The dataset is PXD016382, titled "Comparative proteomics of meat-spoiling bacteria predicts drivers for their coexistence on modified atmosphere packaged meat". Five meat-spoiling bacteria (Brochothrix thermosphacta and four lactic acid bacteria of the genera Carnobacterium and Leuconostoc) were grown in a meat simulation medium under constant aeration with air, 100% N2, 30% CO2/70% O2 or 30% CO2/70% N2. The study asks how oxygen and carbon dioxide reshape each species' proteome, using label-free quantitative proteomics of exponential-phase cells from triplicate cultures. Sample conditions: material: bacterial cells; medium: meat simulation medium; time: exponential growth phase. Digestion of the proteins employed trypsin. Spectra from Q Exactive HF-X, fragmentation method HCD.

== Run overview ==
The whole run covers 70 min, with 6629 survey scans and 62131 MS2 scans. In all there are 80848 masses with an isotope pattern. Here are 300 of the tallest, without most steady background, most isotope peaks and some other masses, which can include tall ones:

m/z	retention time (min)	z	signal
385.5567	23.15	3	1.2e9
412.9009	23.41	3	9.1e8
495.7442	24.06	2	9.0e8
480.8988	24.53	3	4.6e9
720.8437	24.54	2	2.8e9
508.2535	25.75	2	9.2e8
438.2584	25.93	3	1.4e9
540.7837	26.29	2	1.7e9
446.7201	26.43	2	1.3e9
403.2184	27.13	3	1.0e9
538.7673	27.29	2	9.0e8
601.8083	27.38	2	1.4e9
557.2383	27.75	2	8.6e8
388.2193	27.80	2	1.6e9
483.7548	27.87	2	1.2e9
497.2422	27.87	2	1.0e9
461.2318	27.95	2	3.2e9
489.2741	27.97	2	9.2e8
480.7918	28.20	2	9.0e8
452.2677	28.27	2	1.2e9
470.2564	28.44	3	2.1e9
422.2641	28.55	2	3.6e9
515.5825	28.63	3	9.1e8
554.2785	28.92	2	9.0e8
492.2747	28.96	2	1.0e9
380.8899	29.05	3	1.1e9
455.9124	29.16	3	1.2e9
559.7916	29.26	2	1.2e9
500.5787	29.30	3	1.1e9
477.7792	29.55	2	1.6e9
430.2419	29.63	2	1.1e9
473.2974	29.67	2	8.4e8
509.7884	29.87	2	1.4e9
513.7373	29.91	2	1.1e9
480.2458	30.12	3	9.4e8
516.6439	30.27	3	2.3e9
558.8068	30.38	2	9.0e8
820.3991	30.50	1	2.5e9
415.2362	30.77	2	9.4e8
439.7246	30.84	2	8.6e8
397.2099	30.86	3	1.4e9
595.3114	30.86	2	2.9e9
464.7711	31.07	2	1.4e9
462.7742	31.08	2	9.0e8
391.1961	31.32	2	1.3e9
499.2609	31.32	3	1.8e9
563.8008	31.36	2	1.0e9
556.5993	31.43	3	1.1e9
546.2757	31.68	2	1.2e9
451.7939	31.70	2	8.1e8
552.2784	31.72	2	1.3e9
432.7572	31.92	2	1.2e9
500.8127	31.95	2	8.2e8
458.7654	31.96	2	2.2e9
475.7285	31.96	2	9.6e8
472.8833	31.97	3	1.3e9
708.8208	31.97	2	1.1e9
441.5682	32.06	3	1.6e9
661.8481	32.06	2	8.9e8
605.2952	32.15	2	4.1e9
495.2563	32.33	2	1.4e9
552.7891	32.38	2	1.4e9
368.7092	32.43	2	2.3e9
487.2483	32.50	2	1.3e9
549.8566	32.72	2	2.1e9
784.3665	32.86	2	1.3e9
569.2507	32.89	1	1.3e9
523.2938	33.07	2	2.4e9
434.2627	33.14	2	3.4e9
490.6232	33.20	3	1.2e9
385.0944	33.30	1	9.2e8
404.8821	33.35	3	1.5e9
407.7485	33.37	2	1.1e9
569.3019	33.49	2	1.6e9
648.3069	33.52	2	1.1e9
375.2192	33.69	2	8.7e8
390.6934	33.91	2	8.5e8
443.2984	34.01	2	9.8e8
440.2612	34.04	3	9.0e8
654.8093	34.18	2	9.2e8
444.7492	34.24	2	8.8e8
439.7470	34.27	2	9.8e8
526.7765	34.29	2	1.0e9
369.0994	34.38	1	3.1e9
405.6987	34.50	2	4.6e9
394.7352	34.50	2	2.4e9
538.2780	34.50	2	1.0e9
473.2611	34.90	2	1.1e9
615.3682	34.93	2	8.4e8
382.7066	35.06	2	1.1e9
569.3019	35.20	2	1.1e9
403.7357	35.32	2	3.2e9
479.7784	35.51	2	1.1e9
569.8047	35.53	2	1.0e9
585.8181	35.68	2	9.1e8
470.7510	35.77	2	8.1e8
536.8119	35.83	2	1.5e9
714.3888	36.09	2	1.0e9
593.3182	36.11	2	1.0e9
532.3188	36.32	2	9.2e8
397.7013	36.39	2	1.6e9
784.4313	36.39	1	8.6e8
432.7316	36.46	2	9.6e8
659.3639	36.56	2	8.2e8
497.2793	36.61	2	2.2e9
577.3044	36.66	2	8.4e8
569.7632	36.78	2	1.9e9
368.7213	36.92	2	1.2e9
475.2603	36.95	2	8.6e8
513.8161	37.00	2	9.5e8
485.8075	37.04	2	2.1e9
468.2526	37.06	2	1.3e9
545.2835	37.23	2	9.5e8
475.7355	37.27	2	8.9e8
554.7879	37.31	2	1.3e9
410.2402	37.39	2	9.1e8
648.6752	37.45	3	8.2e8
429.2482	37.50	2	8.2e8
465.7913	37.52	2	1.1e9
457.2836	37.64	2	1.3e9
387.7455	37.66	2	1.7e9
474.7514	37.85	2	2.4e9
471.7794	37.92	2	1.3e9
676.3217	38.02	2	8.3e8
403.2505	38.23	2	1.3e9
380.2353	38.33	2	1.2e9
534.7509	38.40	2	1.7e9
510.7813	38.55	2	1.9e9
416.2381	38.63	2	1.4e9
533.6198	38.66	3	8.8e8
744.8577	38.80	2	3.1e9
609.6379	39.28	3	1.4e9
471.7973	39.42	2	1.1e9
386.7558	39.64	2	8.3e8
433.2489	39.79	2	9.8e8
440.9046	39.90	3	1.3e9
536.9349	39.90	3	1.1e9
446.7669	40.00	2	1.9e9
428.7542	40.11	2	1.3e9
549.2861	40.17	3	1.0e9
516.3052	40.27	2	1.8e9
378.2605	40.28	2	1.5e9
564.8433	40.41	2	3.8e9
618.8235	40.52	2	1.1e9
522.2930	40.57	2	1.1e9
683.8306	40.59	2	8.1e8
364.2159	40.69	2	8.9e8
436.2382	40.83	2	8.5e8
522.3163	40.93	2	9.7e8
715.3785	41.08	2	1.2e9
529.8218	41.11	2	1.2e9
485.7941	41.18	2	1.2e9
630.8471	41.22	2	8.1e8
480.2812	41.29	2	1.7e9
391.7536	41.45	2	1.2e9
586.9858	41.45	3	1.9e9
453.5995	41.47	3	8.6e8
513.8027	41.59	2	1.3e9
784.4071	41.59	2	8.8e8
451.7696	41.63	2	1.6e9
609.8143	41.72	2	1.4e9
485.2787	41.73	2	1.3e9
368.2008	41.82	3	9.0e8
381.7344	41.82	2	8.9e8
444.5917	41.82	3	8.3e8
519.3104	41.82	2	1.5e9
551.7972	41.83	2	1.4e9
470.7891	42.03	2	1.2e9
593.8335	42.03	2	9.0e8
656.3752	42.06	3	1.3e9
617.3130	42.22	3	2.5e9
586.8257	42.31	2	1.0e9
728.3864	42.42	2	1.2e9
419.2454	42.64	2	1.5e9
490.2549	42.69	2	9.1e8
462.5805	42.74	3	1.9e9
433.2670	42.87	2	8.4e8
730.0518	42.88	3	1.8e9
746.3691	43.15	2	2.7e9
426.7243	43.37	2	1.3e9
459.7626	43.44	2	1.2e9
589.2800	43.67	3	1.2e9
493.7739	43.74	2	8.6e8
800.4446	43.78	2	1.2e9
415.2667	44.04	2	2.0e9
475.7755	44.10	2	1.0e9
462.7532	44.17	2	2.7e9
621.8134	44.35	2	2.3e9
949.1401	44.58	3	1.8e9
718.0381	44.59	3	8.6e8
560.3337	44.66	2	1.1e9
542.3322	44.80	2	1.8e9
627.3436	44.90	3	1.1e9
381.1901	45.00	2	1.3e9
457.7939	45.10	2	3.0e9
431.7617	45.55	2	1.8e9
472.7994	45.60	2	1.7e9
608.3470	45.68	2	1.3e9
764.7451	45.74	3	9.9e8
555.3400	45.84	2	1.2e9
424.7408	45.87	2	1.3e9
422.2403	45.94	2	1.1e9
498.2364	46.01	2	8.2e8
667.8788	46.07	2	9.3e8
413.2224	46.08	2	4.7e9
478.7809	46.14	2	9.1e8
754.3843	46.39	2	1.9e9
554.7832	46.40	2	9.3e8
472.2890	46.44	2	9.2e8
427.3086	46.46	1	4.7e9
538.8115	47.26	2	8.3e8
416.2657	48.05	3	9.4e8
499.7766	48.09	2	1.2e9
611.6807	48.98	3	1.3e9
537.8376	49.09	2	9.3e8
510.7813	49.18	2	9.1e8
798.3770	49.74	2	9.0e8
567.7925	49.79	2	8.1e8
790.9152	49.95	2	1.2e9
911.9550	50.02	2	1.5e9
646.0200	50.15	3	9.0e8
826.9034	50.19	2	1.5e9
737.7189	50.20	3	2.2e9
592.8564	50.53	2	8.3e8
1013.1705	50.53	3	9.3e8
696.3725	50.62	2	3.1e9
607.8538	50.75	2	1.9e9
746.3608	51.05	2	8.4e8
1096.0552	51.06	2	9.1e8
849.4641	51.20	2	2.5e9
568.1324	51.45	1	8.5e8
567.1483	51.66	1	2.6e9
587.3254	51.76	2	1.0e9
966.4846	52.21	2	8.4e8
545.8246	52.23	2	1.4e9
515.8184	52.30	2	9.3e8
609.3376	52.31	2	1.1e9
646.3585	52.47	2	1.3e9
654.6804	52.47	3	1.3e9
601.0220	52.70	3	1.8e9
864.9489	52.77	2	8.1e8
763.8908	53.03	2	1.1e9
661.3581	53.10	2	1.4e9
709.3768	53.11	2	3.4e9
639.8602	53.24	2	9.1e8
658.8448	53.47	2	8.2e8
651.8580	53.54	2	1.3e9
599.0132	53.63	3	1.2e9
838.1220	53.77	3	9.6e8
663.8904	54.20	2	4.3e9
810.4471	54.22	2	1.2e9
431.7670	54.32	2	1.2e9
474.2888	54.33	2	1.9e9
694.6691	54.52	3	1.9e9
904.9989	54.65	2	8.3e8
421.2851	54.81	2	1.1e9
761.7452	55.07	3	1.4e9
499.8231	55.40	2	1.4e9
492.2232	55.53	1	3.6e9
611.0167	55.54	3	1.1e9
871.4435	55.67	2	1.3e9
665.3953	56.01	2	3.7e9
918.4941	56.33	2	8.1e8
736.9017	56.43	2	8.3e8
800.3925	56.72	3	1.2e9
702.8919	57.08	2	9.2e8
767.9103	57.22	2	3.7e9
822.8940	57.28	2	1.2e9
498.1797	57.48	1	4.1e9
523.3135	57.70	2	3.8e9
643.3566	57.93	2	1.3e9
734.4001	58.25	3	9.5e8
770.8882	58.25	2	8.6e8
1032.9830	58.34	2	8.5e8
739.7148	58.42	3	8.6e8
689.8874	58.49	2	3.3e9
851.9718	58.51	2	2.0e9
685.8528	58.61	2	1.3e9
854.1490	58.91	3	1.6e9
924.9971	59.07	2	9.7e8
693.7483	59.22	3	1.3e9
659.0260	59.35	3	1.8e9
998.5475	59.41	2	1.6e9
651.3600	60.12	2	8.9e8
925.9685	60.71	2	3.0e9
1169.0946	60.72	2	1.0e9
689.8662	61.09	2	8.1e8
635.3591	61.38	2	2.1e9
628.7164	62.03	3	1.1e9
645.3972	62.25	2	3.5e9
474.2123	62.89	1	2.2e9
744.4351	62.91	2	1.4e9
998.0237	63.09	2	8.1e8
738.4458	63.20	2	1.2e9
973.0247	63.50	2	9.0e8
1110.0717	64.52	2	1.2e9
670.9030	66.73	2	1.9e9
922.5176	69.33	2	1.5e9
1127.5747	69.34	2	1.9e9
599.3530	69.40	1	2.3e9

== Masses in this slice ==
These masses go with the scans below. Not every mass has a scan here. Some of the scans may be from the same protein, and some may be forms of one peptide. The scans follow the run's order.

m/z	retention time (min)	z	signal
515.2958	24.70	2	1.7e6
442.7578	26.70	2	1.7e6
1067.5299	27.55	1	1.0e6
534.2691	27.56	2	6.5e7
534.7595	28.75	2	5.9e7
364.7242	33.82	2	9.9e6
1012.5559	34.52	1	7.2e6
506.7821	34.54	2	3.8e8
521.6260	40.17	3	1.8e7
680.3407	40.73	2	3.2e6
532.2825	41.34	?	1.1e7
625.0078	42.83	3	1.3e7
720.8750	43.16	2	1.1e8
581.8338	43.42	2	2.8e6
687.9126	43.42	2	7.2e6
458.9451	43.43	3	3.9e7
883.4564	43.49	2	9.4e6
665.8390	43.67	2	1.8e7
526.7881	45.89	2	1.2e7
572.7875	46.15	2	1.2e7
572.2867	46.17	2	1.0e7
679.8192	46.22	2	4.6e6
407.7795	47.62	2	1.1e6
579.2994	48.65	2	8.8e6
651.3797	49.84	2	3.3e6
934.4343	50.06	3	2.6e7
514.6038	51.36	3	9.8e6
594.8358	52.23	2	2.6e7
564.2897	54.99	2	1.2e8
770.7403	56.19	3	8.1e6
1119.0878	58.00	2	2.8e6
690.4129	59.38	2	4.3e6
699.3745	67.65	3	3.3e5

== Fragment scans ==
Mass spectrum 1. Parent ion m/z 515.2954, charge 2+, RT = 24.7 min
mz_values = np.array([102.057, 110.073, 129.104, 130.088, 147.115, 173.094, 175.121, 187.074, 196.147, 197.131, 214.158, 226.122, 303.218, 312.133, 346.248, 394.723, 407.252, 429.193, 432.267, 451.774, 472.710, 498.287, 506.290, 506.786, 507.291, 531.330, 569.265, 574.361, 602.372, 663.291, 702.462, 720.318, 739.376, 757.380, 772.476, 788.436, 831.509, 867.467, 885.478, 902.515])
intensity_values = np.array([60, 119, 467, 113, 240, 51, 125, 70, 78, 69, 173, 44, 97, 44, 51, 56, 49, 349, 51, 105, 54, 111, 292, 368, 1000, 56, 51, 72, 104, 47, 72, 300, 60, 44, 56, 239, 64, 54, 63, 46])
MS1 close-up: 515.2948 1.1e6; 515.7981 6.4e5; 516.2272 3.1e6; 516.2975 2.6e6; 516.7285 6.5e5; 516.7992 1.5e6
Assignment: QIGEAVEKR [99%]
Source protein: Ribosome assembly RNA-binding protein YhbY (yhbY, A0AAW9K685)
Peak annotations:
m/z 175.12: y1
m/z 303.22: y2
m/z 432.27: y3
m/z 531.33: y4
m/z 602.37: y5
m/z 788.44: y7
m/z 394.72: y7++
m/z 214.16: a2
m/z 506.29: prec-H2O++
m/z 506.79: prec-NH3++
m/z 102.06: Imm-E

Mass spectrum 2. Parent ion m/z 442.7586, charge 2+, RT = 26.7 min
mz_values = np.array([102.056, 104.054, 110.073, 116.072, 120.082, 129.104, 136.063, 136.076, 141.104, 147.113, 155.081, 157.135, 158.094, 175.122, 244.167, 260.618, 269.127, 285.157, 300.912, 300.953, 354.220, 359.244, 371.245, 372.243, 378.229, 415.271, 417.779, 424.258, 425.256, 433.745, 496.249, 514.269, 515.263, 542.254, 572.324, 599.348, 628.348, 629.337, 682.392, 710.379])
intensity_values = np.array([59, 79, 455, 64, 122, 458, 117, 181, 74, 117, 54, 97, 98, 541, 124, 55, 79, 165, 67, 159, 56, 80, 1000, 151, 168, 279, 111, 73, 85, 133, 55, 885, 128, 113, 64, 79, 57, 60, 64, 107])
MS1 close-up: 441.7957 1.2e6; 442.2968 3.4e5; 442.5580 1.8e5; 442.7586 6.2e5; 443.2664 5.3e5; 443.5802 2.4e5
Assignment: ERIDPVR [60%]
Source protein: Coenzyme A biosynthesis bifunctional protein CoaBC (coaBC, A0AAW9JXM5), if the peptide is right
Peak annotations:
m/z 175.12: y1
m/z 371.25: y3
m/z 599.35: y5
m/z 378.23: y6++
m/z 514.27: b4
m/z 710.38: b6
m/z 158.09: y1-NH3
m/z 354.22: y3-NH3
m/z 269.13: b2-NH3
m/z 496.25: b4-H2O
m/z 102.06: a1
m/z 682.39: a6
m/z 433.75: prec-H2O++

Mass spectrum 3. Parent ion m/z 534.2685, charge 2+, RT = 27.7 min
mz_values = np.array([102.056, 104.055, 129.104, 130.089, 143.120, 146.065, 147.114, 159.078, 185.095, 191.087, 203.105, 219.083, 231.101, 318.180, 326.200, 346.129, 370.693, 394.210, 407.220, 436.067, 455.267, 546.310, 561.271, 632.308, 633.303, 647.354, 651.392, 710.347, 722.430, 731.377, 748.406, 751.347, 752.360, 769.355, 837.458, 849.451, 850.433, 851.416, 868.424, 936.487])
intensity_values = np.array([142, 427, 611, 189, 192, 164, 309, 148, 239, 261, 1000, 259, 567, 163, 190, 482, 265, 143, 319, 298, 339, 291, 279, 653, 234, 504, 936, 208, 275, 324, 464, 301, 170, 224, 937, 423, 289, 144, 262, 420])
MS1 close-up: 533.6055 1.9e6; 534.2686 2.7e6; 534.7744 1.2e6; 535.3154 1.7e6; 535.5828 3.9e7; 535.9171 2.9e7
Assignment: MSTTTSNGLR [99%]
Source protein: DUF1831 domain-containing protein (RAK27_16450, A0AAW9K347)
Peak annotations:
m/z 546.31: y5
m/z 647.35: y6
m/z 748.41: y7
m/z 849.45: y8
m/z 936.49: y9
m/z 219.08: b2
m/z 731.38: y7-NH3
m/z 191.09: a2
m/z 104.06: Imm-M

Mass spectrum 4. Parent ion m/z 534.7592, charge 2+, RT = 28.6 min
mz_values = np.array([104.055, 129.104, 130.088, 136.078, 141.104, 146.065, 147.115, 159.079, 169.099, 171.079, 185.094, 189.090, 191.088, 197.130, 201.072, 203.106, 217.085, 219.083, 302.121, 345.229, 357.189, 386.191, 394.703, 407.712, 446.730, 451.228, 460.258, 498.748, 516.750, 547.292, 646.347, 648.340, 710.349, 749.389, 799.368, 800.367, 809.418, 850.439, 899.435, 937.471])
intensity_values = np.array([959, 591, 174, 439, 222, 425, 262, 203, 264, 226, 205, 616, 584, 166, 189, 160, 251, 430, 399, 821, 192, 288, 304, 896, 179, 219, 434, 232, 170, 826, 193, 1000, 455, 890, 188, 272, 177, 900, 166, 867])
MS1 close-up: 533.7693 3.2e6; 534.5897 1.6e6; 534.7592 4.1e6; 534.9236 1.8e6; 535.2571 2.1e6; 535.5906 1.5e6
Against scan 3, this peptide measures about 0.98 Da heavier. The peaks in common include scan 3's b2. Moved by the same mass: scan 3's y5 to 547.29, y6 to 648.34, y7 to 749.39, y8 to 850.44, y9 to 937.47.
Assignment: MSTTTSN[Deamidated]GLR [99%]
Source protein: DUF1831 domain-containing protein (RAK27_16450, A0AAW9K347)
Peak annotations:
m/z 345.23: y3
m/z 460.26: y4
m/z 547.29: y5
m/z 648.34: y6
m/z 749.39: y7
m/z 850.44: y8
m/z 937.47: y9
m/z 219.08: b2
m/z 201.07: b2-H2O
m/z 302.12: b3-H2O
m/z 191.09: a2
m/z 171.08: internal ST-H2O
m/z 185.09: internal TT-H2O
m/z 189.09: internal ST
m/z 203.11: internal TT
m/z 104.06: Imm-M

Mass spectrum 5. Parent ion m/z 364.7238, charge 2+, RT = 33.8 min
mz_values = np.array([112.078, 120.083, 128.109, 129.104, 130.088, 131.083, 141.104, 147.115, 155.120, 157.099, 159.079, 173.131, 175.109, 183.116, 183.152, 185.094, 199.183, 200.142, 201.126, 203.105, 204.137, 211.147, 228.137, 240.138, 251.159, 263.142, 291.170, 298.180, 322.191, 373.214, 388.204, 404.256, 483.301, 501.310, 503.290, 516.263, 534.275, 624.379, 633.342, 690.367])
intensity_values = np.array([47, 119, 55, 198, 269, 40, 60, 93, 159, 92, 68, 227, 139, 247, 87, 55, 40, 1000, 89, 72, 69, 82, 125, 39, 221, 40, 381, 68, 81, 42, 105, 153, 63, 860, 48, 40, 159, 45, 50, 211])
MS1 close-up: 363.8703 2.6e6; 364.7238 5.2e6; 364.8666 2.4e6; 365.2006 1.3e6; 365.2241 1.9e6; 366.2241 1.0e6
Assignment: NLPLSGK [98%]
Source protein: Coenzyme A biosynthesis bifunctional protein CoaBC (coaBC, A0AAW9JXM5)
Peak annotations:
m/z 147.12: y1
m/z 204.14: y2
m/z 291.17: y3
m/z 404.26: y4
m/z 501.31: y5
m/z 251.16: y5++
m/z 228.14: b2
m/z 129.10: y1-H2O
m/z 130.09: y1-NH3
m/z 483.30: y5-H2O
m/z 200.14: a2
m/z 173.13: internal LS-CO
m/z 183.12: internal LS-H2O
m/z 183.15: internal LP-CO
m/z 201.13: internal LS
m/z 211.15: internal LP
m/z 298.18: internal PLS

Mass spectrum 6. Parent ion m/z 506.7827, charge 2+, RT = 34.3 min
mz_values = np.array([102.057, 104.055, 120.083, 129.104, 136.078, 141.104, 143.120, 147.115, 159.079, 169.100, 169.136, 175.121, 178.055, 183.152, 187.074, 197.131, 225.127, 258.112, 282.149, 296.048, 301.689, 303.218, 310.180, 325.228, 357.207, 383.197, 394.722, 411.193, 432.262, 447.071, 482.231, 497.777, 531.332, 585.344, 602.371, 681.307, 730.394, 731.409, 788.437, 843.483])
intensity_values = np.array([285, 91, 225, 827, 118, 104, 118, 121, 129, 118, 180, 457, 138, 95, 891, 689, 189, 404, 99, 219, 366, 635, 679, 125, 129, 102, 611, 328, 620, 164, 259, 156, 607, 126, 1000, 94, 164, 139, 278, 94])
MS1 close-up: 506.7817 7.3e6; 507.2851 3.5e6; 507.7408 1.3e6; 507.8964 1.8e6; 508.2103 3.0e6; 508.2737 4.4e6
Relative to scan 1, this peptide measures about 17.03 Da lighter. Recurring here: scan 1's y1, y2, y3, y4, y5, y7 and y7++.
Assignment: [Gln->pyro-Glu]-QIGEAVEKR [99%]
Source protein: Ribosome assembly RNA-binding protein YhbY (yhbY, A0AAW9K685)
Peak annotations:
m/z 175.12: y1
m/z 303.22: y2
m/z 432.26: y3
m/z 531.33: y4
m/z 602.37: y5
m/z 301.69: y5++
m/z 731.41: y6
m/z 788.44: y7
m/z 394.72: y7++
m/z 225.13: b2
m/z 282.15: b3
m/z 411.19: b4
m/z 482.23: b5
m/z 585.34: y5-NH3
m/z 357.21: y6-H2O++
m/z 197.13: a2
m/z 383.20: a4
m/z 497.78: prec-H2O++
m/z 159.08: internal GE-CO
m/z 187.07: internal GE
m/z 258.11: internal GEA
m/z 102.06: Imm-E

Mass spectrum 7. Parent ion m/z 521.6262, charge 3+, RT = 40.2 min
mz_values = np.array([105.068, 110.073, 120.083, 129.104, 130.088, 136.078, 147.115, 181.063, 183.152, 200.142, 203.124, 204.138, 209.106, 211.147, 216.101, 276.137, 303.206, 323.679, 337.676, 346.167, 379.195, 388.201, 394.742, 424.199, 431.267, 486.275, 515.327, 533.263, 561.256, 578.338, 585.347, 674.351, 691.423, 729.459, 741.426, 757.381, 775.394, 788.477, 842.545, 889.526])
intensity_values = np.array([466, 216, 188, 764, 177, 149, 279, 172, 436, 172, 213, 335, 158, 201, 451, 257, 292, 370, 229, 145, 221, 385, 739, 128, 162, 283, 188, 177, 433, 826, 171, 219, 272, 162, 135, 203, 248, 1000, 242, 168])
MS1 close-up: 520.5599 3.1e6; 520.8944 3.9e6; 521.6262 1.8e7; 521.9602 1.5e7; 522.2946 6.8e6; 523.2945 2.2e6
Assignment: SQAHHLTPIFQVGK [99%]
Source protein: Ribosome assembly RNA-binding protein YhbY (yhbY, A0AAW9K685)
Peak annotations:
m/z 147.12: y1
m/z 204.14: y2
m/z 303.21: y3
m/z 431.27: y4
m/z 578.34: y5
m/z 691.42: y6
m/z 788.48: y7
m/z 394.74: y7++
m/z 889.53: y8
m/z 216.10: b2
m/z 424.20: b4
m/z 561.26: b5
m/z 674.35: b6
m/z 337.68: b6++
m/z 775.39: b7
m/z 388.20: b7++
m/z 129.10: y1-H2O
m/z 130.09: y1-NH3
m/z 757.38: b7-H2O
m/z 379.20: b7-H2O++
m/z 533.26: a5
m/z 183.15: internal PI-CO
m/z 209.11: internal AH
m/z 211.15: internal PI
m/z 276.14: internal FQ
m/z 346.17: internal AHH
m/z 486.28: internal PIFQ
m/z 585.35: internal PIFQV
m/z 110.07: Imm-H
m/z 120.08: Imm-F

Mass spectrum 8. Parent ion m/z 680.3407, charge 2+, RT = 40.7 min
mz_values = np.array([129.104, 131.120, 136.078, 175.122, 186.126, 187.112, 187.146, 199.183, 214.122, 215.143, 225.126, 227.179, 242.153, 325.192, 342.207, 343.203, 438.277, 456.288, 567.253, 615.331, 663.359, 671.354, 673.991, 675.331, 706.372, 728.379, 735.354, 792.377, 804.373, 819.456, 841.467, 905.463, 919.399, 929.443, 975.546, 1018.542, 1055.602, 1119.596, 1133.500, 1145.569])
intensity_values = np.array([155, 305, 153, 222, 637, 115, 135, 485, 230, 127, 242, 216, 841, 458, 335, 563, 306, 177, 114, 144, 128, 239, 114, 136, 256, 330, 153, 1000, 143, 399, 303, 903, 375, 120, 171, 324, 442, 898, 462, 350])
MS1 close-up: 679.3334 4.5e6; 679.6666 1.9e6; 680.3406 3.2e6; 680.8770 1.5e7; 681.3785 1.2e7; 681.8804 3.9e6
Assignment: LLDVDEYEAHR [99%]
Source protein: Nucleoside triphosphate/diphosphate phosphatase (RAK27_08075, A0AAW9K4I8)
Peak annotations:
m/z 175.12: y1
m/z 675.33: y5
m/z 804.37: y6
m/z 919.40: y7
m/z 1133.50: y9
m/z 567.25: y9++
m/z 227.18: b2
m/z 342.21: b3
m/z 199.18: a2
m/z 136.08: Imm-Y
Apparently also in the isolation window: IQTIIGTM[Oxidation]NPTR, charge 2, m/z 680.88; its peaks: b2 242.15, b3 343.20, b4 456.29, y6 735.35, y7 792.38, y8 905.46, y9 1018.54, y10 1119.60

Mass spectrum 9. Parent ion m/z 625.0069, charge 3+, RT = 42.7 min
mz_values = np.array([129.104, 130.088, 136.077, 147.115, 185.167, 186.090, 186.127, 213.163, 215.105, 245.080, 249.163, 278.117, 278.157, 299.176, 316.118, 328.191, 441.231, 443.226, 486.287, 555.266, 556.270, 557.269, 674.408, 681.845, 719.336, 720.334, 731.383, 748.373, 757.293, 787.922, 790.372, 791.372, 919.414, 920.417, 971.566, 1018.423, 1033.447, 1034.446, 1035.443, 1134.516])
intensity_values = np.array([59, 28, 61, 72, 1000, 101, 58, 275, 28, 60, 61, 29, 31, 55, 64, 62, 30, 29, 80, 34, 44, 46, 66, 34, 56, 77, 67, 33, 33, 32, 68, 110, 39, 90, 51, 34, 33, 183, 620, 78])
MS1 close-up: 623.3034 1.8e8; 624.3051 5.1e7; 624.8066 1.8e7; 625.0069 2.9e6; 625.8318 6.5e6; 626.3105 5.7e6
Assignment: ANLIVANDVSKPDAGFNK [90%]
Source protein: Coenzyme A biosynthesis bifunctional protein CoaBC (coaBC, A0AAW9JXM5)
Peak annotations:
m/z 147.12: y1
m/z 748.37: y7
m/z 681.85: y13++
m/z 731.38: y14++
m/z 787.92: y15++
m/z 186.09: b2
m/z 299.18: b3
m/z 129.10: y1-H2O
m/z 130.09: y1-NH3

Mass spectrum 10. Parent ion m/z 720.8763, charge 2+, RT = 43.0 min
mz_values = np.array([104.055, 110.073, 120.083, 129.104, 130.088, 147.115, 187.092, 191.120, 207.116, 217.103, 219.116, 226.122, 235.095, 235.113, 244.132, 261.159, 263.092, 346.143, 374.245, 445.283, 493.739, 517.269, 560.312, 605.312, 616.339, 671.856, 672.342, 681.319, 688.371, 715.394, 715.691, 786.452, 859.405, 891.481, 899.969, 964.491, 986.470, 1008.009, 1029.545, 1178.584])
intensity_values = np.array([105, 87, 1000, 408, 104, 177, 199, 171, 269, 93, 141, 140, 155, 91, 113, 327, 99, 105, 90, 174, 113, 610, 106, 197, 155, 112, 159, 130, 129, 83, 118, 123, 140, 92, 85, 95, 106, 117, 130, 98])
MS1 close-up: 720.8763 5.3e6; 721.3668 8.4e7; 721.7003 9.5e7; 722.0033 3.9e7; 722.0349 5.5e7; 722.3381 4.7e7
Assignment: AFETTASLVGSTEK [60%]
Source protein: DUF1831 domain-containing protein (RAK27_16450, A0AAW9K347), if the peptide is right
Peak annotations:
m/z 147.12: y1
m/z 891.48: y9
m/z 219.12: b2
m/z 130.09: y1-NH3
m/z 715.39: y7-H2O
m/z 191.12: a2
m/z 120.08: Imm-F

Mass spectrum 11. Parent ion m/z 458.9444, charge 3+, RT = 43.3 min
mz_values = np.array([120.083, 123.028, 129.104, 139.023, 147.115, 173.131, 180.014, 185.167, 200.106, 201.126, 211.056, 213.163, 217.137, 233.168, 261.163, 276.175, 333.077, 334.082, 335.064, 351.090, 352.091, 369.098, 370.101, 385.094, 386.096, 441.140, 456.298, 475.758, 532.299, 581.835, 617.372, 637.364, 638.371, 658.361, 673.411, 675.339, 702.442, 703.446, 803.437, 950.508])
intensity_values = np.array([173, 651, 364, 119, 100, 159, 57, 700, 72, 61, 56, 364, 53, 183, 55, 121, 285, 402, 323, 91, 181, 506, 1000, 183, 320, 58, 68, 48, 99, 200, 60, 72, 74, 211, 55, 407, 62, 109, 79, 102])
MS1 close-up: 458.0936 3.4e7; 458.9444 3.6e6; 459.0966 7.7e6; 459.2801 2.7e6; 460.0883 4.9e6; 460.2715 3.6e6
Assignment: VIVLFKPSSQEK [99%]
Source protein: Ribosome assembly RNA-binding protein YhbY (yhbY, A0AAW9K685)
Peak annotations:
m/z 147.12: y1
m/z 675.34: y6
m/z 803.44: y7
m/z 950.51: y8
m/z 475.76: y8++
m/z 532.30: y9++
m/z 581.84: y10++
m/z 638.37: y11++
m/z 213.16: b2
m/z 129.10: y1-H2O
m/z 185.17: a2
m/z 120.08: Imm-F

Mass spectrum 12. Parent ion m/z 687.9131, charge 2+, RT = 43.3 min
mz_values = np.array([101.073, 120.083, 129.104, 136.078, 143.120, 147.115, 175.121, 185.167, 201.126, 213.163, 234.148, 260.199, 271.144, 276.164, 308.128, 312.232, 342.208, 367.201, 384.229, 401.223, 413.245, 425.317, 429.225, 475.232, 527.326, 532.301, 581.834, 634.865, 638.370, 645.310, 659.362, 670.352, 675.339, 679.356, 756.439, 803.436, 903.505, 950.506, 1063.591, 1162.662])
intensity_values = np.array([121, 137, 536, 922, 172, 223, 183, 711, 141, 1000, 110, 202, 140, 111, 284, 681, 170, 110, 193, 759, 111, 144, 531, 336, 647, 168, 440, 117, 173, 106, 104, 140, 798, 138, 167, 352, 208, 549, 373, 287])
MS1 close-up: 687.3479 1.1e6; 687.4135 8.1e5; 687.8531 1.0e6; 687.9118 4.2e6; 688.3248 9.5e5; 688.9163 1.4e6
The same neutral mass as scan 11, in a different charge state and at about the same time. Recurring here: scan 11's b2, y1, y6, y7, y8, y9++ and y10++.
Assignment: VIVLFKPSSQEK [99%]
Source protein: Ribosome assembly RNA-binding protein YhbY (yhbY, A0AAW9K685)
Peak annotations:
m/z 147.12: y1
m/z 675.34: y6
m/z 803.44: y7
m/z 950.51: y8
m/z 1063.59: y9
m/z 532.30: y9++
m/z 1162.66: y10
m/z 581.83: y10++
m/z 213.16: b2
m/z 312.23: b3
m/z 425.32: b4
m/z 129.10: y1-H2O
m/z 185.17: a2
m/z 101.07: Imm-Q
m/z 120.08: Imm-F
Apparently also in the isolation window: SGYYFTQPPVSK, charge 2, m/z 687.35; its peaks: y2 234.15, b3 308.13, y5 527.33, y7 756.44, y8 903.51

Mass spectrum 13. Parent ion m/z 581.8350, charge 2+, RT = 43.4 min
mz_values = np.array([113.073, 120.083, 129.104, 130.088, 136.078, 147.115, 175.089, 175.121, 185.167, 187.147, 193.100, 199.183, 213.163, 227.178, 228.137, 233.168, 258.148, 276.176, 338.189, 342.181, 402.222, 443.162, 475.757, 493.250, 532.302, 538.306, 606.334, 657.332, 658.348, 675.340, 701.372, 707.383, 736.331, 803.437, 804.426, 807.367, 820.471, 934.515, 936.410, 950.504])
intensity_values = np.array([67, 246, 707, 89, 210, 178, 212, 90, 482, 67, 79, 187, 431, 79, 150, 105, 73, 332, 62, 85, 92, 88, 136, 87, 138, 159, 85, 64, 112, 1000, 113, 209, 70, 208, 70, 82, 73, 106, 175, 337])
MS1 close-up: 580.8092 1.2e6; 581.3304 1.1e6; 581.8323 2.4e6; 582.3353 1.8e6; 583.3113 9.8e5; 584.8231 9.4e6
Against scan 11, the neutral mass is about 212.16 Da lighter. The two peak together, so the shorter may have broken off the longer in the ion source. The peaks in common include scan 11's b2, y1, y6, y7, y8, y8++ and y9++.
Assignment: VLFKPSSQEK [99%]
Source protein: Ribosome assembly RNA-binding protein YhbY (yhbY, A0AAW9K685)
Peak annotations:
m/z 147.12: y1
m/z 675.34: y6
m/z 803.44: y7
m/z 402.22: y7++
m/z 950.50: y8
m/z 475.76: y8++
m/z 532.30: y9++
m/z 213.16: b2
m/z 129.10: y1-H2O
m/z 130.09: y1-NH3
m/z 258.15: y2-H2O
m/z 657.33: y6-H2O
m/z 185.17: a2
m/z 276.18: internal FK
m/z 120.08: Imm-F

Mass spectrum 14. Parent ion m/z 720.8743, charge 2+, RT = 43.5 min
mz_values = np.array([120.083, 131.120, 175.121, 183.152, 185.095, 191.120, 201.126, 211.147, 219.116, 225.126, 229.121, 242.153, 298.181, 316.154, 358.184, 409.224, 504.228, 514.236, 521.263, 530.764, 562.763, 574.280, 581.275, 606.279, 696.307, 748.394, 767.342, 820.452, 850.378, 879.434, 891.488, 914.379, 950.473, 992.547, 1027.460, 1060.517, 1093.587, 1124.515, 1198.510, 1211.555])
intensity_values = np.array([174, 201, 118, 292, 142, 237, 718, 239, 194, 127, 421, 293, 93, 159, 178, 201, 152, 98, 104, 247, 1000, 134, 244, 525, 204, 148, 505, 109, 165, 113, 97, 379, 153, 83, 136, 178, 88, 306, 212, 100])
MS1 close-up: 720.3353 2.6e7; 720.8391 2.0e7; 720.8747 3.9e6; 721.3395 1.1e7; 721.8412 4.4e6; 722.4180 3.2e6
Assignment: AFETTASLVGSTEK [90%]
Source protein: DUF1831 domain-containing protein (RAK27_16450, A0AAW9K347)
Peak annotations:
m/z 521.26: y5
m/z 820.45: y8
m/z 891.49: y9
m/z 992.55: y10
m/z 1093.59: y11
m/z 219.12: b2
m/z 191.12: a2
m/z 120.08: Imm-F
Apparently also in the isolation window: DISPLM[Oxidation]ADGDAYR, charge 2, m/z 720.34; its peaks: y1 175.12, b2 229.12, b3 316.15, y3 409.22, y5 581.28, y6 696.31, y7 767.34, y8 914.38, y9 1027.46, y10 1124.52, y11 1211.56

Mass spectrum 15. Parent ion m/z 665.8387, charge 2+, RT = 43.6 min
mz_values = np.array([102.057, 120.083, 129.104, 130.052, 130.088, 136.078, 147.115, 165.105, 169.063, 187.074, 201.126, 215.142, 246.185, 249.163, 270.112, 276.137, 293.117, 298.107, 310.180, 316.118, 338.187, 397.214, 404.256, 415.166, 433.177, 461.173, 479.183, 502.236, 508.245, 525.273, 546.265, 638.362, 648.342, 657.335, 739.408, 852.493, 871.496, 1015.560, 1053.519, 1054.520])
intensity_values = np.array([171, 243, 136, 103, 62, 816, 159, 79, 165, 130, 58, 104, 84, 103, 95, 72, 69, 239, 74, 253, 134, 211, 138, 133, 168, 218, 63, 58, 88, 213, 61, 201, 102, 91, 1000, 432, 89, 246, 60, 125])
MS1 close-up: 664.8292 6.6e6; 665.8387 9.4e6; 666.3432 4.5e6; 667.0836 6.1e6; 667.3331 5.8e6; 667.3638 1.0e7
Assignment: EGEYITIQSYK [99%]
Source protein: Nucleoside triphosphate/diphosphate phosphatase (RAK27_08075, A0AAW9K4I8)
Peak annotations:
m/z 147.12: y1
m/z 310.18: y2
m/z 397.21: y3
m/z 525.27: y4
m/z 638.36: y5
m/z 739.41: y6
m/z 852.49: y7
m/z 1015.56: y8
m/z 187.07: b2
m/z 316.12: b3
m/z 479.18: b4
m/z 129.10: y1-H2O
m/z 130.09: y1-NH3
m/z 508.25: y4-NH3
m/z 169.06: b2-H2O
m/z 298.11: b3-H2O
m/z 461.17: b4-H2O
m/z 102.06: a1
m/z 215.14: internal IT
m/z 293.12: internal EY
m/z 136.08: Imm-Y

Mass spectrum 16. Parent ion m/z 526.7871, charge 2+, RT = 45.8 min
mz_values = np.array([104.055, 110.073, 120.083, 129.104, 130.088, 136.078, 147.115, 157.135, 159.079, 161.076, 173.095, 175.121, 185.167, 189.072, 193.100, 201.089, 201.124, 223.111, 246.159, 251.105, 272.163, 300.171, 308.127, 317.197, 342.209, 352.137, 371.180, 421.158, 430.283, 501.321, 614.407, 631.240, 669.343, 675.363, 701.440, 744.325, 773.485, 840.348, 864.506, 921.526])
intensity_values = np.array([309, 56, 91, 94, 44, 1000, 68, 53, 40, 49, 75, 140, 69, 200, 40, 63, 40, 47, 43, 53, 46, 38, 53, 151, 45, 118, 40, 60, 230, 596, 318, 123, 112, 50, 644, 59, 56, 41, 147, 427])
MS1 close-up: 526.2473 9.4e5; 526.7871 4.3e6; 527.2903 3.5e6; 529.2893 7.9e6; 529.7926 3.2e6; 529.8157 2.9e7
Assignment: MGYSLAIAAR [99%]
Source protein: Coenzyme A biosynthesis bifunctional protein CoaBC (coaBC, A0AAW9JXM5)
Peak annotations:
m/z 175.12: y1
m/z 246.16: y2
m/z 317.20: y3
m/z 430.28: y4
m/z 501.32: y5
m/z 614.41: y6
m/z 701.44: y7
m/z 864.51: y8
m/z 921.53: y9
m/z 189.07: b2
m/z 352.14: b3
m/z 300.17: y3-NH3
m/z 421.16: b4-H2O
m/z 161.08: a2
m/z 201.12: internal SL
m/z 223.11: internal YS-CO
m/z 251.11: internal YS
m/z 272.16: internal SLA
m/z 308.13: internal GYS
m/z 104.06: Imm-M
m/z 136.08: Imm-Y

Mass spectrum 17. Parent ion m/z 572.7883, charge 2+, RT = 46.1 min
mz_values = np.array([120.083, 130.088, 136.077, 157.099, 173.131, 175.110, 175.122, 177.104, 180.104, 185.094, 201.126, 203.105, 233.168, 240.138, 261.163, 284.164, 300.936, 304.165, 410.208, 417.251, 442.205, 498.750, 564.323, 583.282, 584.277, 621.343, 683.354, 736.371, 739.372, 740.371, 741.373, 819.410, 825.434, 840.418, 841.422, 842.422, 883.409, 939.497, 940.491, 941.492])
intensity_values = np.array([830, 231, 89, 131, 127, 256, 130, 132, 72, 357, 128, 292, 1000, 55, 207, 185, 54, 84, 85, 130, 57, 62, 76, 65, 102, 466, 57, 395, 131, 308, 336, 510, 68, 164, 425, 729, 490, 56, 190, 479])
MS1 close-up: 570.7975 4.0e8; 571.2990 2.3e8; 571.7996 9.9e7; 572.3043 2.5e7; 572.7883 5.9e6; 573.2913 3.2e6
Assignment: FIM[Oxidation]DGFIER at M+1 [99%]
Source protein: DUF1831 domain-containing protein (RAK27_16450, A0AAW9K347)
Peak annotations:
m/z 175.12: y1
m/z 304.17: y2
m/z 417.25: y3
m/z 564.32: y4
m/z 621.34: y5
m/z 736.37: y6
m/z 883.41: y7
m/z 442.21: y7++
m/z 498.75: y8++
m/z 261.16: b2
m/z 819.41: y7-CH4SO
m/z 410.21: y7-CH4SO++
m/z 233.17: a2
m/z 120.08: Imm-F

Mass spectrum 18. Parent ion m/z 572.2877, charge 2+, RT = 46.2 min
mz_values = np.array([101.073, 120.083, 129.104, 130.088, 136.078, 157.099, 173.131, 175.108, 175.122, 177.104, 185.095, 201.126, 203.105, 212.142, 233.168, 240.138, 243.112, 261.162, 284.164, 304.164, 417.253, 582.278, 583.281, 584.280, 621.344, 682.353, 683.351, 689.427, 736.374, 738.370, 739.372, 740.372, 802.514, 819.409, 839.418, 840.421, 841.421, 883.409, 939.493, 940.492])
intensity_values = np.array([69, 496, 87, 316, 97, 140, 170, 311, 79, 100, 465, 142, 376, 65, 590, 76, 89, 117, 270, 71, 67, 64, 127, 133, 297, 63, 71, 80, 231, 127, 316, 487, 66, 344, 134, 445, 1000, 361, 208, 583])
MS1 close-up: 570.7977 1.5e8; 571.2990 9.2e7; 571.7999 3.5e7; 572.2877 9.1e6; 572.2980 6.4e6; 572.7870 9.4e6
Assignment: FIM[Oxidation]DGFIER [99%]
Source protein: DUF1831 domain-containing protein (RAK27_16450, A0AAW9K347)
Peak annotations:
m/z 175.12: y1
m/z 304.16: y2
m/z 417.25: y3
m/z 621.34: y5
m/z 736.37: y6
m/z 883.41: y7
m/z 261.16: b2
m/z 819.41: y7-CH4SO
m/z 233.17: a2
m/z 120.08: Imm-F

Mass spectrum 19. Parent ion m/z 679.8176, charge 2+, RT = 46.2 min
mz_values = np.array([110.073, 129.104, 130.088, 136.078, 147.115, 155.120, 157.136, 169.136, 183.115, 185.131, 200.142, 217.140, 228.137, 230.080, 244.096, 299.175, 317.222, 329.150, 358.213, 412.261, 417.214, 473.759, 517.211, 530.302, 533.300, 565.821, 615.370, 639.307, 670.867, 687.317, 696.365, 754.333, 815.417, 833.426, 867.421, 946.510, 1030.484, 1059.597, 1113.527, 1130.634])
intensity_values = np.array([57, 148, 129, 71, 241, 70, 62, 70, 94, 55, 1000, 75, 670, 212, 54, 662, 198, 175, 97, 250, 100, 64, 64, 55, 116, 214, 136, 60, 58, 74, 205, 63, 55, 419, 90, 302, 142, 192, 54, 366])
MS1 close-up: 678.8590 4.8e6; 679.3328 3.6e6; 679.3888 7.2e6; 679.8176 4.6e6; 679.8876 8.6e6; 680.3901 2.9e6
Assignment: NDVYLDTFDEK [99%]
Source protein: Coenzyme A biosynthesis bifunctional protein CoaBC (coaBC, A0AAW9JXM5)
Peak annotations:
m/z 147.12: y1
m/z 639.31: y5
m/z 754.33: y6
m/z 867.42: y7
m/z 1030.48: y8
m/z 230.08: b2
m/z 329.15: b3
m/z 129.10: y1-H2O
m/z 130.09: y1-NH3
m/z 136.08: Imm-Y

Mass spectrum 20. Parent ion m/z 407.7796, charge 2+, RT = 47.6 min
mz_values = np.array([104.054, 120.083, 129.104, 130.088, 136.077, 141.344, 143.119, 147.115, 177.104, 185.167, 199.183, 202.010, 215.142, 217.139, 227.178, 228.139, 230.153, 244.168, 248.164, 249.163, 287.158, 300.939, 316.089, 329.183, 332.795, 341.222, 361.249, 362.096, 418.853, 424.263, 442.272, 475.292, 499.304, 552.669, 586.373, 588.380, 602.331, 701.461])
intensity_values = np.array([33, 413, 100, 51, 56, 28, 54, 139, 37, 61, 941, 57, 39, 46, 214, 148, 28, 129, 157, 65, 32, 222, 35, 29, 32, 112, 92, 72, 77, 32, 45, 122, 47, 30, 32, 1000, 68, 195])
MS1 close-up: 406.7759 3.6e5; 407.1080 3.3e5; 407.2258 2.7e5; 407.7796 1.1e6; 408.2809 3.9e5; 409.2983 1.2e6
Assignment: LILNLTK [95%]
Source protein: Coenzyme A biosynthesis bifunctional protein CoaBC (coaBC, A0AAW9JXM5)
Peak annotations:
m/z 147.12: y1
m/z 248.16: y2
m/z 361.25: y3
m/z 475.29: y4
m/z 588.38: y5
m/z 701.46: y6
m/z 227.18: b2
m/z 129.10: y1-H2O
m/z 130.09: y1-NH3
m/z 230.15: y2-H2O
m/z 199.18: a2
m/z 215.14: internal LT
m/z 228.14: internal LN
m/z 341.22: internal ILN
m/z 442.27: internal LNLT

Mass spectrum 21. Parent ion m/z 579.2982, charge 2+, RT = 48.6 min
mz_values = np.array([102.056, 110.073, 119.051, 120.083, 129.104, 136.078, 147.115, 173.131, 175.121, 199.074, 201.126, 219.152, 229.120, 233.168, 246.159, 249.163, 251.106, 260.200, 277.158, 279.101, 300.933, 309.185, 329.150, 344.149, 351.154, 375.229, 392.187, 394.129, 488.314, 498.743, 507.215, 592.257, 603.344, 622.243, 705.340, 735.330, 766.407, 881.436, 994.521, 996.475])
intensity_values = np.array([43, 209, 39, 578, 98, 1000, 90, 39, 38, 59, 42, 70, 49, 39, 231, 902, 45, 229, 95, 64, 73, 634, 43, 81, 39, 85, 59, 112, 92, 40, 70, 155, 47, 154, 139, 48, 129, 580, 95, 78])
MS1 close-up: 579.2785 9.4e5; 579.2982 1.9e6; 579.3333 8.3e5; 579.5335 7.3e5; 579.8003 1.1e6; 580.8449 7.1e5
Assignment: YIDYDLDIK [99%]
Source protein: Nucleoside triphosphate/diphosphate phosphatase (RAK27_08075, A0AAW9K4I8)
Peak annotations:
m/z 147.12: y1
m/z 260.20: y2
m/z 375.23: y3
m/z 488.31: y4
m/z 603.34: y5
m/z 766.41: y6
m/z 881.44: y7
m/z 994.52: y8
m/z 277.16: b2
m/z 392.19: b3
m/z 129.10: y1-H2O
m/z 249.16: a2
m/z 201.13: internal ID-CO
m/z 229.12: internal ID
m/z 251.11: internal DY-CO
m/z 279.10: internal DY
m/z 344.15: internal DLD
m/z 394.13: internal DYD
m/z 507.22: internal IDYD
m/z 136.08: Imm-Y

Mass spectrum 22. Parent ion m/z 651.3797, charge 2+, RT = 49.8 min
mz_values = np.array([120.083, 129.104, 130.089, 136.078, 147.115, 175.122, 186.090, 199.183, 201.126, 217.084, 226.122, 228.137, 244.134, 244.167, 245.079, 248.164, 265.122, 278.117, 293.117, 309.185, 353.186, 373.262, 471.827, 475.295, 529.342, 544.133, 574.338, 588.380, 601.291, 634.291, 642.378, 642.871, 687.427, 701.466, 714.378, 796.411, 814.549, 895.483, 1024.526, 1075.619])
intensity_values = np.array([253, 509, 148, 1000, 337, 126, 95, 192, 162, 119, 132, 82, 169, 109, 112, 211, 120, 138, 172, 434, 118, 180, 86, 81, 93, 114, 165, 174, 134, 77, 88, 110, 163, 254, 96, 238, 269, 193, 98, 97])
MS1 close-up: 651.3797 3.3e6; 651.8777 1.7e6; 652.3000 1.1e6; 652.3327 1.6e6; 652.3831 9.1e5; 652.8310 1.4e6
Compared with scan 20, the neutral mass is about 487.20 Da heavier. Shared peaks include that scan's y1, y2, y4, y5 and y6. Moved by the same mass: that scan's b2 to 714.38 (b6 here).
Assignment: DEDKLILNLTK [99%]
Source protein: Coenzyme A biosynthesis bifunctional protein CoaBC (coaBC, A0AAW9JXM5)
Peak annotations:
m/z 147.12: y1
m/z 248.16: y2
m/z 475.30: y4
m/z 588.38: y5
m/z 701.47: y6
m/z 814.55: y7
m/z 471.83: y8++
m/z 529.34: y9++
m/z 245.08: b2
m/z 601.29: b5
m/z 714.38: b6
m/z 129.10: y1-H2O
m/z 130.09: y1-NH3
m/z 217.08: a2
m/z 642.38: prec-H2O++
m/z 642.87: prec-NH3++

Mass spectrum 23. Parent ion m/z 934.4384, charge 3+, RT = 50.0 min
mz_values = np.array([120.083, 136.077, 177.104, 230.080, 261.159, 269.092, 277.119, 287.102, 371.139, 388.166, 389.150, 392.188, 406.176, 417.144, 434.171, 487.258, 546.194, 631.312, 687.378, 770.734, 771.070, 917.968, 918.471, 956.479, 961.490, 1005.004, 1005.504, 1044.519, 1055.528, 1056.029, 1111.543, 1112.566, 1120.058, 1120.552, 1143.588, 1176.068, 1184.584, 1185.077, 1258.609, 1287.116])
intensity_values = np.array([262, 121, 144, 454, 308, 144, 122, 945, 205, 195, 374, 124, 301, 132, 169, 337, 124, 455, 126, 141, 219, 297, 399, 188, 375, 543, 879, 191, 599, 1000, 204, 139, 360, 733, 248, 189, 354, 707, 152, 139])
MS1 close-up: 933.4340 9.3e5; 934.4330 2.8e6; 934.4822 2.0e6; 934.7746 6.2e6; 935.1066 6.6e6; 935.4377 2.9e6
Assignment: DNGFEETSSGNYQFIRPLDGSPENK [99%]
Source protein: DUF1831 domain-containing protein (RAK27_16450, A0AAW9K347)
Peak annotations:
m/z 261.16: y2
m/z 487.26: y4
m/z 631.31: y6
m/z 956.48: y9
m/z 917.97: y16++
m/z 961.49: y17++
m/z 1005.00: y18++
m/z 1055.53: y19++
m/z 1120.06: y20++
m/z 230.08: b2
m/z 287.10: b3
m/z 434.17: b4
m/z 1111.54: y20-NH3++
m/z 1176.07: y21-NH3++
m/z 269.09: b3-H2O
m/z 417.14: b4-NH3
m/z 546.19: b5-NH3
m/z 406.18: a4
m/z 277.12: internal FE
m/z 120.08: Imm-F
m/z 136.08: Imm-Y
m/z 918.47: y16++ isotope
m/z 1005.50: y18++ isotope
m/z 1056.03: y19++ isotope
m/z 1120.55: y20++ isotope

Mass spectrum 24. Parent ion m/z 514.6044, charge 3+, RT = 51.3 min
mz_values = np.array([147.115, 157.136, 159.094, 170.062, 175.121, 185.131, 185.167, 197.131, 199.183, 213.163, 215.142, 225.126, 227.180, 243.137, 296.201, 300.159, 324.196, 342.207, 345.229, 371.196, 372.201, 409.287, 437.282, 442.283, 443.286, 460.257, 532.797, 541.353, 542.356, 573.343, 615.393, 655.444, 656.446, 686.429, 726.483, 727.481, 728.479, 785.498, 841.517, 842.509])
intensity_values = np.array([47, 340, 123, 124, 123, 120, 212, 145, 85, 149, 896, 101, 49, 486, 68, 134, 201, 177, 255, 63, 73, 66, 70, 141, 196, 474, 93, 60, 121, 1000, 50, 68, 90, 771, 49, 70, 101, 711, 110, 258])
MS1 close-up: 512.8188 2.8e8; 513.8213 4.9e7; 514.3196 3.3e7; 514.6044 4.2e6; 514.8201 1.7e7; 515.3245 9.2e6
Assignment: WQYPNDIDHILK [60%]
Source protein: Nucleoside triphosphate/diphosphate phosphatase (RAK27_08075, A0AAW9K4I8), if the peptide is right
Peak annotations:
m/z 147.12: y1
m/z 532.80: y9++
m/z 159.09: Imm-W

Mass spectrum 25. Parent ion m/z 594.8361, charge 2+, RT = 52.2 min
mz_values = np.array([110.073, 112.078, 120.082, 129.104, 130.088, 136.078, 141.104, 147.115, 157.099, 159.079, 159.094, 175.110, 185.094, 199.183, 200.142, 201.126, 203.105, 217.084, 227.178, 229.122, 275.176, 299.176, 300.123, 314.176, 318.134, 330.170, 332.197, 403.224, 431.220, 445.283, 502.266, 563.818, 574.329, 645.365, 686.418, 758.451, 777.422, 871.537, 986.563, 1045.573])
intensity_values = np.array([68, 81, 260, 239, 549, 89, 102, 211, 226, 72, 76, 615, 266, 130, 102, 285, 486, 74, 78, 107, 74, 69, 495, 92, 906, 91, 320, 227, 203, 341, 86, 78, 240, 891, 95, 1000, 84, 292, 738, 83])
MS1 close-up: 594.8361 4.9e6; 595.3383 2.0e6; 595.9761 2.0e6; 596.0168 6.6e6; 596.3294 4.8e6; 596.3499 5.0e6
Assignment: TTDILAELGQK [99%]
Source protein: Coenzyme A biosynthesis bifunctional protein CoaBC (coaBC, A0AAW9JXM5)
Peak annotations:
m/z 147.12: y1
m/z 275.18: y2
m/z 332.20: y3
m/z 445.28: y4
m/z 574.33: y5
m/z 645.37: y6
m/z 758.45: y7
m/z 871.54: y8
m/z 986.56: y9
m/z 203.11: b2
m/z 318.13: b3
m/z 431.22: b4
m/z 129.10: y1-H2O
m/z 130.09: y1-NH3
m/z 185.09: b2-H2O
m/z 300.12: b3-H2O
m/z 175.11: a2
m/z 403.22: a4
m/z 199.18: internal IL-CO
m/z 201.13: internal DI-CO
m/z 217.08: internal TD
m/z 227.18: internal IL
m/z 229.12: internal DI
m/z 299.18: internal LGQ
m/z 314.18: internal LAE
m/z 330.17: internal TDI

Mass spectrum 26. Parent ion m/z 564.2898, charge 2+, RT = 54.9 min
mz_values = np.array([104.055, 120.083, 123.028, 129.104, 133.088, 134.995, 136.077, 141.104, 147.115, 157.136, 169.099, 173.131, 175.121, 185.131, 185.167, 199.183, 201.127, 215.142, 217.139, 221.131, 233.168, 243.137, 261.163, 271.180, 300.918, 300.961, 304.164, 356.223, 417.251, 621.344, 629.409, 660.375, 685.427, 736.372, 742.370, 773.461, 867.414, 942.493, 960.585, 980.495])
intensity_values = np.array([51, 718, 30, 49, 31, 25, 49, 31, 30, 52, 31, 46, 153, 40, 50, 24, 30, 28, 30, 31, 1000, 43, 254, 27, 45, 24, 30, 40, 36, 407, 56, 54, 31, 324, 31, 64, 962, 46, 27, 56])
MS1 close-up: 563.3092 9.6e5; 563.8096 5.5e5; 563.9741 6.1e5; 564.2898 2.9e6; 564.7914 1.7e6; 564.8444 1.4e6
Relative to scan 18, this peptide measures about 16.00 Da lighter. Shared peaks include scan 18's b2, y1, y2, y3, y5 and y6. Shifted by that mass: scan 18's y7 to 867.41.
Assignment: FIMDGFIER [99%]
Source protein: DUF1831 domain-containing protein (RAK27_16450, A0AAW9K347)
Peak annotations:
m/z 175.12: y1
m/z 304.16: y2
m/z 417.25: y3
m/z 621.34: y5
m/z 736.37: y6
m/z 867.41: y7
m/z 980.50: y8
m/z 261.16: b2
m/z 233.17: a2
m/z 215.14: internal IE-CO
m/z 243.14: internal IE
m/z 104.06: Imm-M
m/z 120.08: Imm-F

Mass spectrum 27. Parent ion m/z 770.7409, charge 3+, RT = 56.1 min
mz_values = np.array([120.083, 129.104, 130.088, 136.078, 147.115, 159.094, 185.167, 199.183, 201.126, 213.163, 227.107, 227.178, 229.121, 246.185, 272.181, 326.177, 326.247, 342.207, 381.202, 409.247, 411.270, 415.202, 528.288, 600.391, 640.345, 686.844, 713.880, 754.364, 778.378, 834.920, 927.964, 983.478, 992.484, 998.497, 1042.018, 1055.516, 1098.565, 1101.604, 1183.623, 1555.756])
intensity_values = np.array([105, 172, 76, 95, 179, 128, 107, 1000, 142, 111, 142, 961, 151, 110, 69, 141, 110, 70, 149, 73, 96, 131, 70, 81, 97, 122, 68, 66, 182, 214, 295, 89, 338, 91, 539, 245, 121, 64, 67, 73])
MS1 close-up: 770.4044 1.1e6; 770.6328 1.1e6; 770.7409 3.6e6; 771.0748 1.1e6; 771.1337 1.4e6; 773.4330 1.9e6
Assignment: ILVEWINEEKGPFSEEYVK at M+1 [99%]
Source protein: Nucleoside triphosphate/diphosphate phosphatase (RAK27_08075, A0AAW9K4I8)
Peak annotations:
m/z 147.12: y1
m/z 246.19: y2
m/z 409.25: y3
m/z 754.36: y6
m/z 998.50: y8
m/z 1055.52: y9
m/z 1183.62: y10
m/z 1555.76: y13
m/z 778.38: y13++
m/z 834.92: y14++
m/z 927.96: y15++
m/z 992.48: y16++
m/z 1042.02: y17++
m/z 1098.57: y18++
m/z 227.18: b2
m/z 326.25: b3
m/z 129.10: y1-H2O
m/z 130.09: y1-NH3
m/z 983.48: y16-H2O++
m/z 199.18: a2
m/z 185.17: internal LV-CO
m/z 201.13: internal VE-CO
m/z 213.16: internal LV
m/z 229.12: internal VE
m/z 342.21: internal LVE
m/z 415.20: internal VEW
m/z 528.29: internal LVEW
m/z 120.08: Imm-F
m/z 136.08: Imm-Y
m/z 159.09: Imm-W

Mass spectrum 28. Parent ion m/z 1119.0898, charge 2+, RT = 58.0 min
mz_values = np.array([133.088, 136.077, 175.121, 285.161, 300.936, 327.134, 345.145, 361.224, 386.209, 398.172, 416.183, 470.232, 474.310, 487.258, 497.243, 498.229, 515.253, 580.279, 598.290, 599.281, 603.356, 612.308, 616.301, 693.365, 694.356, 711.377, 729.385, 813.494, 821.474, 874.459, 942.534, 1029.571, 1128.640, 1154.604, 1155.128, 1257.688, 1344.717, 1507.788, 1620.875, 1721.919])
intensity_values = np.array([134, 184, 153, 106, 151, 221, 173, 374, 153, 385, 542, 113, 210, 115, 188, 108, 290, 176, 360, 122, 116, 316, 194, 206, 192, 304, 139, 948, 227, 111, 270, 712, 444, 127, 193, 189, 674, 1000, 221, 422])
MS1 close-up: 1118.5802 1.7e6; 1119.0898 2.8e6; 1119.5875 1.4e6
Assignment: ETNAVTIYSEVSEPIEISVR at M+1 [99%]
Source protein: Coenzyme A biosynthesis bifunctional protein CoaBC (coaBC, A0AAW9JXM5)
Peak annotations:
m/z 175.12: y1
m/z 361.22: y3
m/z 474.31: y4
m/z 603.36: y5
m/z 813.49: y7
m/z 942.53: y8
m/z 1029.57: y9
m/z 1128.64: y10
m/z 1257.69: y11
m/z 1344.72: y12
m/z 1507.79: y13
m/z 1620.88: y14
m/z 1721.92: y15
m/z 345.15: b3
m/z 416.18: b4
m/z 515.25: b5
m/z 616.30: b6
m/z 729.39: b7
m/z 327.13: b3-H2O
m/z 398.17: b4-H2O
m/z 497.24: b5-H2O
m/z 498.23: b5-NH3
m/z 598.29: b6-H2O
m/z 599.28: b6-NH3
m/z 711.38: b7-H2O
m/z 487.26: a5
m/z 285.16: internal NAV
m/z 386.21: internal TNAV
m/z 136.08: Imm-Y

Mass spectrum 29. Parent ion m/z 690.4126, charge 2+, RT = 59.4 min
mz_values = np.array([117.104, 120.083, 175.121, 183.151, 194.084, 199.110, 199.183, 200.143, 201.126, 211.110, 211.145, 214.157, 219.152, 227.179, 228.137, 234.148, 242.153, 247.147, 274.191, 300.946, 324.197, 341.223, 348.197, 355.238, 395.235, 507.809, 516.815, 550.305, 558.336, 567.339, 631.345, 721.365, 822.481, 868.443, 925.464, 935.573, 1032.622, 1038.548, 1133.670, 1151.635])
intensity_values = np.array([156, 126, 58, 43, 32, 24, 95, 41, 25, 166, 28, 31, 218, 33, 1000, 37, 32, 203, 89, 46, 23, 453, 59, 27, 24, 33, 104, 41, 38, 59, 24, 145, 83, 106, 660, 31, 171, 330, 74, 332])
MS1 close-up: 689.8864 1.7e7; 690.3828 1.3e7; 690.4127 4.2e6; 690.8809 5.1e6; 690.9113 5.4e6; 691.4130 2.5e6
Assignment: FVTPLTFQVLSK [90%]
Source protein: Coenzyme A biosynthesis bifunctional protein CoaBC (coaBC, A0AAW9JXM5)
Peak annotations:
m/z 234.15: y2
m/z 822.48: y7
m/z 935.57: y8
m/z 1032.62: y9
m/z 516.82: y9++
m/z 1133.67: y10
m/z 567.34: y10++
m/z 247.15: b2
m/z 348.20: b3
m/z 558.34: b5
m/z 507.81: y9-H2O++
m/z 219.15: a2
m/z 120.08: Imm-F
Apparently also in the isolation window: VQLIGFGNFEVR, charge 2, m/z 689.89; its peaks: y1 175.12, b2 228.14, y2 274.19, b3 341.22, y4 550.31, y7 868.44, y8 925.46, y9 1038.55, y10 1151.64

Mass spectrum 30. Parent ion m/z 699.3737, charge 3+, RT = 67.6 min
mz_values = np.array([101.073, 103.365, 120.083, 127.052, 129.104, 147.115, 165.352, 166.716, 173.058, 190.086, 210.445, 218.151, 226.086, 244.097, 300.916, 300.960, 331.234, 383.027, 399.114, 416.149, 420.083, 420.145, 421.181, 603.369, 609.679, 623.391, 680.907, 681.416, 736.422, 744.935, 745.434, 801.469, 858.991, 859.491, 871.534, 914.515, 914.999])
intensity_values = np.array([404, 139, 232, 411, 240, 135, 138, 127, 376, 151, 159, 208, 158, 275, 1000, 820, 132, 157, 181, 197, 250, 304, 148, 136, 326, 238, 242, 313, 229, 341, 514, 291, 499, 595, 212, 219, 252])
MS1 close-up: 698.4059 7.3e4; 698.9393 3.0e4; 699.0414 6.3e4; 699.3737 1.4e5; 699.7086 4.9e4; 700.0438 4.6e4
Assignment: not identified

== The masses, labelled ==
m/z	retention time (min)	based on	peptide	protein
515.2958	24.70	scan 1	QIGEAVEKR	yhbY
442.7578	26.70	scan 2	ERIDPVR (uncertain)	coaBC, if the peptide is right
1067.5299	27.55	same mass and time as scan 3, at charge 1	MSTTTSNGLR	DUF1831 domain-containing protein (A0AAW9K347)
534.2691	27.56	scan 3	MSTTTSNGLR	DUF1831 domain-containing protein (A0AAW9K347)
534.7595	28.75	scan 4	MSTTTSN[Deamidated]GLR	DUF1831 domain-containing protein (A0AAW9K347)
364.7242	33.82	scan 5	NLPLSGK	coaBC
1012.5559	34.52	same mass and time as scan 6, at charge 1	[Gln->pyro-Glu]-QIGEAVEKR	yhbY
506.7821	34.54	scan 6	[Gln->pyro-Glu]-QIGEAVEKR	yhbY
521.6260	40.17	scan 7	SQAHHLTPIFQVGK	yhbY
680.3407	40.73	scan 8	LLDVDEYEAHR	Nucleoside triphosphate/diphosphate phosphatase (A0AAW9K4I8)
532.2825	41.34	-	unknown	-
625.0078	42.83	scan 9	ANLIVANDVSKPDAGFNK	coaBC
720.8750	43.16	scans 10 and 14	AFETTASLVGSTEK	DUF1831 domain-containing protein (A0AAW9K347)
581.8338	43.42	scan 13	VLFKPSSQEK	yhbY
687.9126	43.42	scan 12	VIVLFKPSSQEK	yhbY
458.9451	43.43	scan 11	VIVLFKPSSQEK	yhbY
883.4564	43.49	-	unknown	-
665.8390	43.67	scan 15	EGEYITIQSYK	Nucleoside triphosphate/diphosphate phosphatase (A0AAW9K4I8)
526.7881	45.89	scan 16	MGYSLAIAAR	coaBC
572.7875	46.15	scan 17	FIM[Oxidation]DGFIER at M+1	DUF1831 domain-containing protein (A0AAW9K347)
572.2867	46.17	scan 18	FIM[Oxidation]DGFIER	DUF1831 domain-containing protein (A0AAW9K347)
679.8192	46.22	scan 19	NDVYLDTFDEK	coaBC
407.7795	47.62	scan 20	LILNLTK	coaBC
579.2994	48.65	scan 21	YIDYDLDIK	Nucleoside triphosphate/diphosphate phosphatase (A0AAW9K4I8)
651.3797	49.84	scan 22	DEDKLILNLTK	coaBC
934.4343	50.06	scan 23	DNGFEETSSGNYQFIRPLDGSPENK	DUF1831 domain-containing protein (A0AAW9K347)
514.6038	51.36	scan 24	WQYPNDIDHILK (uncertain)	Nucleoside triphosphate/diphosphate phosphatase (A0AAW9K4I8), if the peptide is right
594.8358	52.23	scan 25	TTDILAELGQK	coaBC
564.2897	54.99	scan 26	FIMDGFIER	DUF1831 domain-containing protein (A0AAW9K347)
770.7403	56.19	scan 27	ILVEWINEEKGPFSEEYVK at M+1	Nucleoside triphosphate/diphosphate phosphatase (A0AAW9K4I8)
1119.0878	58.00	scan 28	ETNAVTIYSEVSEPIEISVR at M+1	coaBC
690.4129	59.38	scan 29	FVTPLTFQVLSK	coaBC
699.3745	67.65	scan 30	unknown	-

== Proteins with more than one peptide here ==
- Scans 1, 6, 7, 11, 12 and 13: 4 peptides of Ribosome assembly RNA-binding protein YhbY (yhbY, A0AAW9K685). These scans cover residues 13-26, 36-44 and 81-92 of its 105 residues.
- Scans 3, 4, 14, 17, 18, 23 and 26: 4 peptides of DUF1831 domain-containing protein (RAK27_16450, A0AAW9K347). These scans cover residues 2-15, 29-53, 71-80 and 99-107 of its 114 residues. Scan 10 may belong here too.
- Scans 5, 9, 16, 19, 20, 22, 25, 28 and 29: 9 peptides of Coenzyme A biosynthesis bifunctional protein CoaBC (coaBC, A0AAW9JXM5). These scans cover residues 45-67, 185-191, 218-227, 295-316 and 345-382 of its 400 residues. Scan 2 may belong here too.
- Scans 8, 15, 21 and 27: 4 peptides of Nucleoside triphosphate/diphosphate phosphatase (RAK27_08075, A0AAW9K4I8). These scans cover residues 6-16, 101-109, 118-128 and 147-165 of its 177 residues. Scan 24 may belong here too.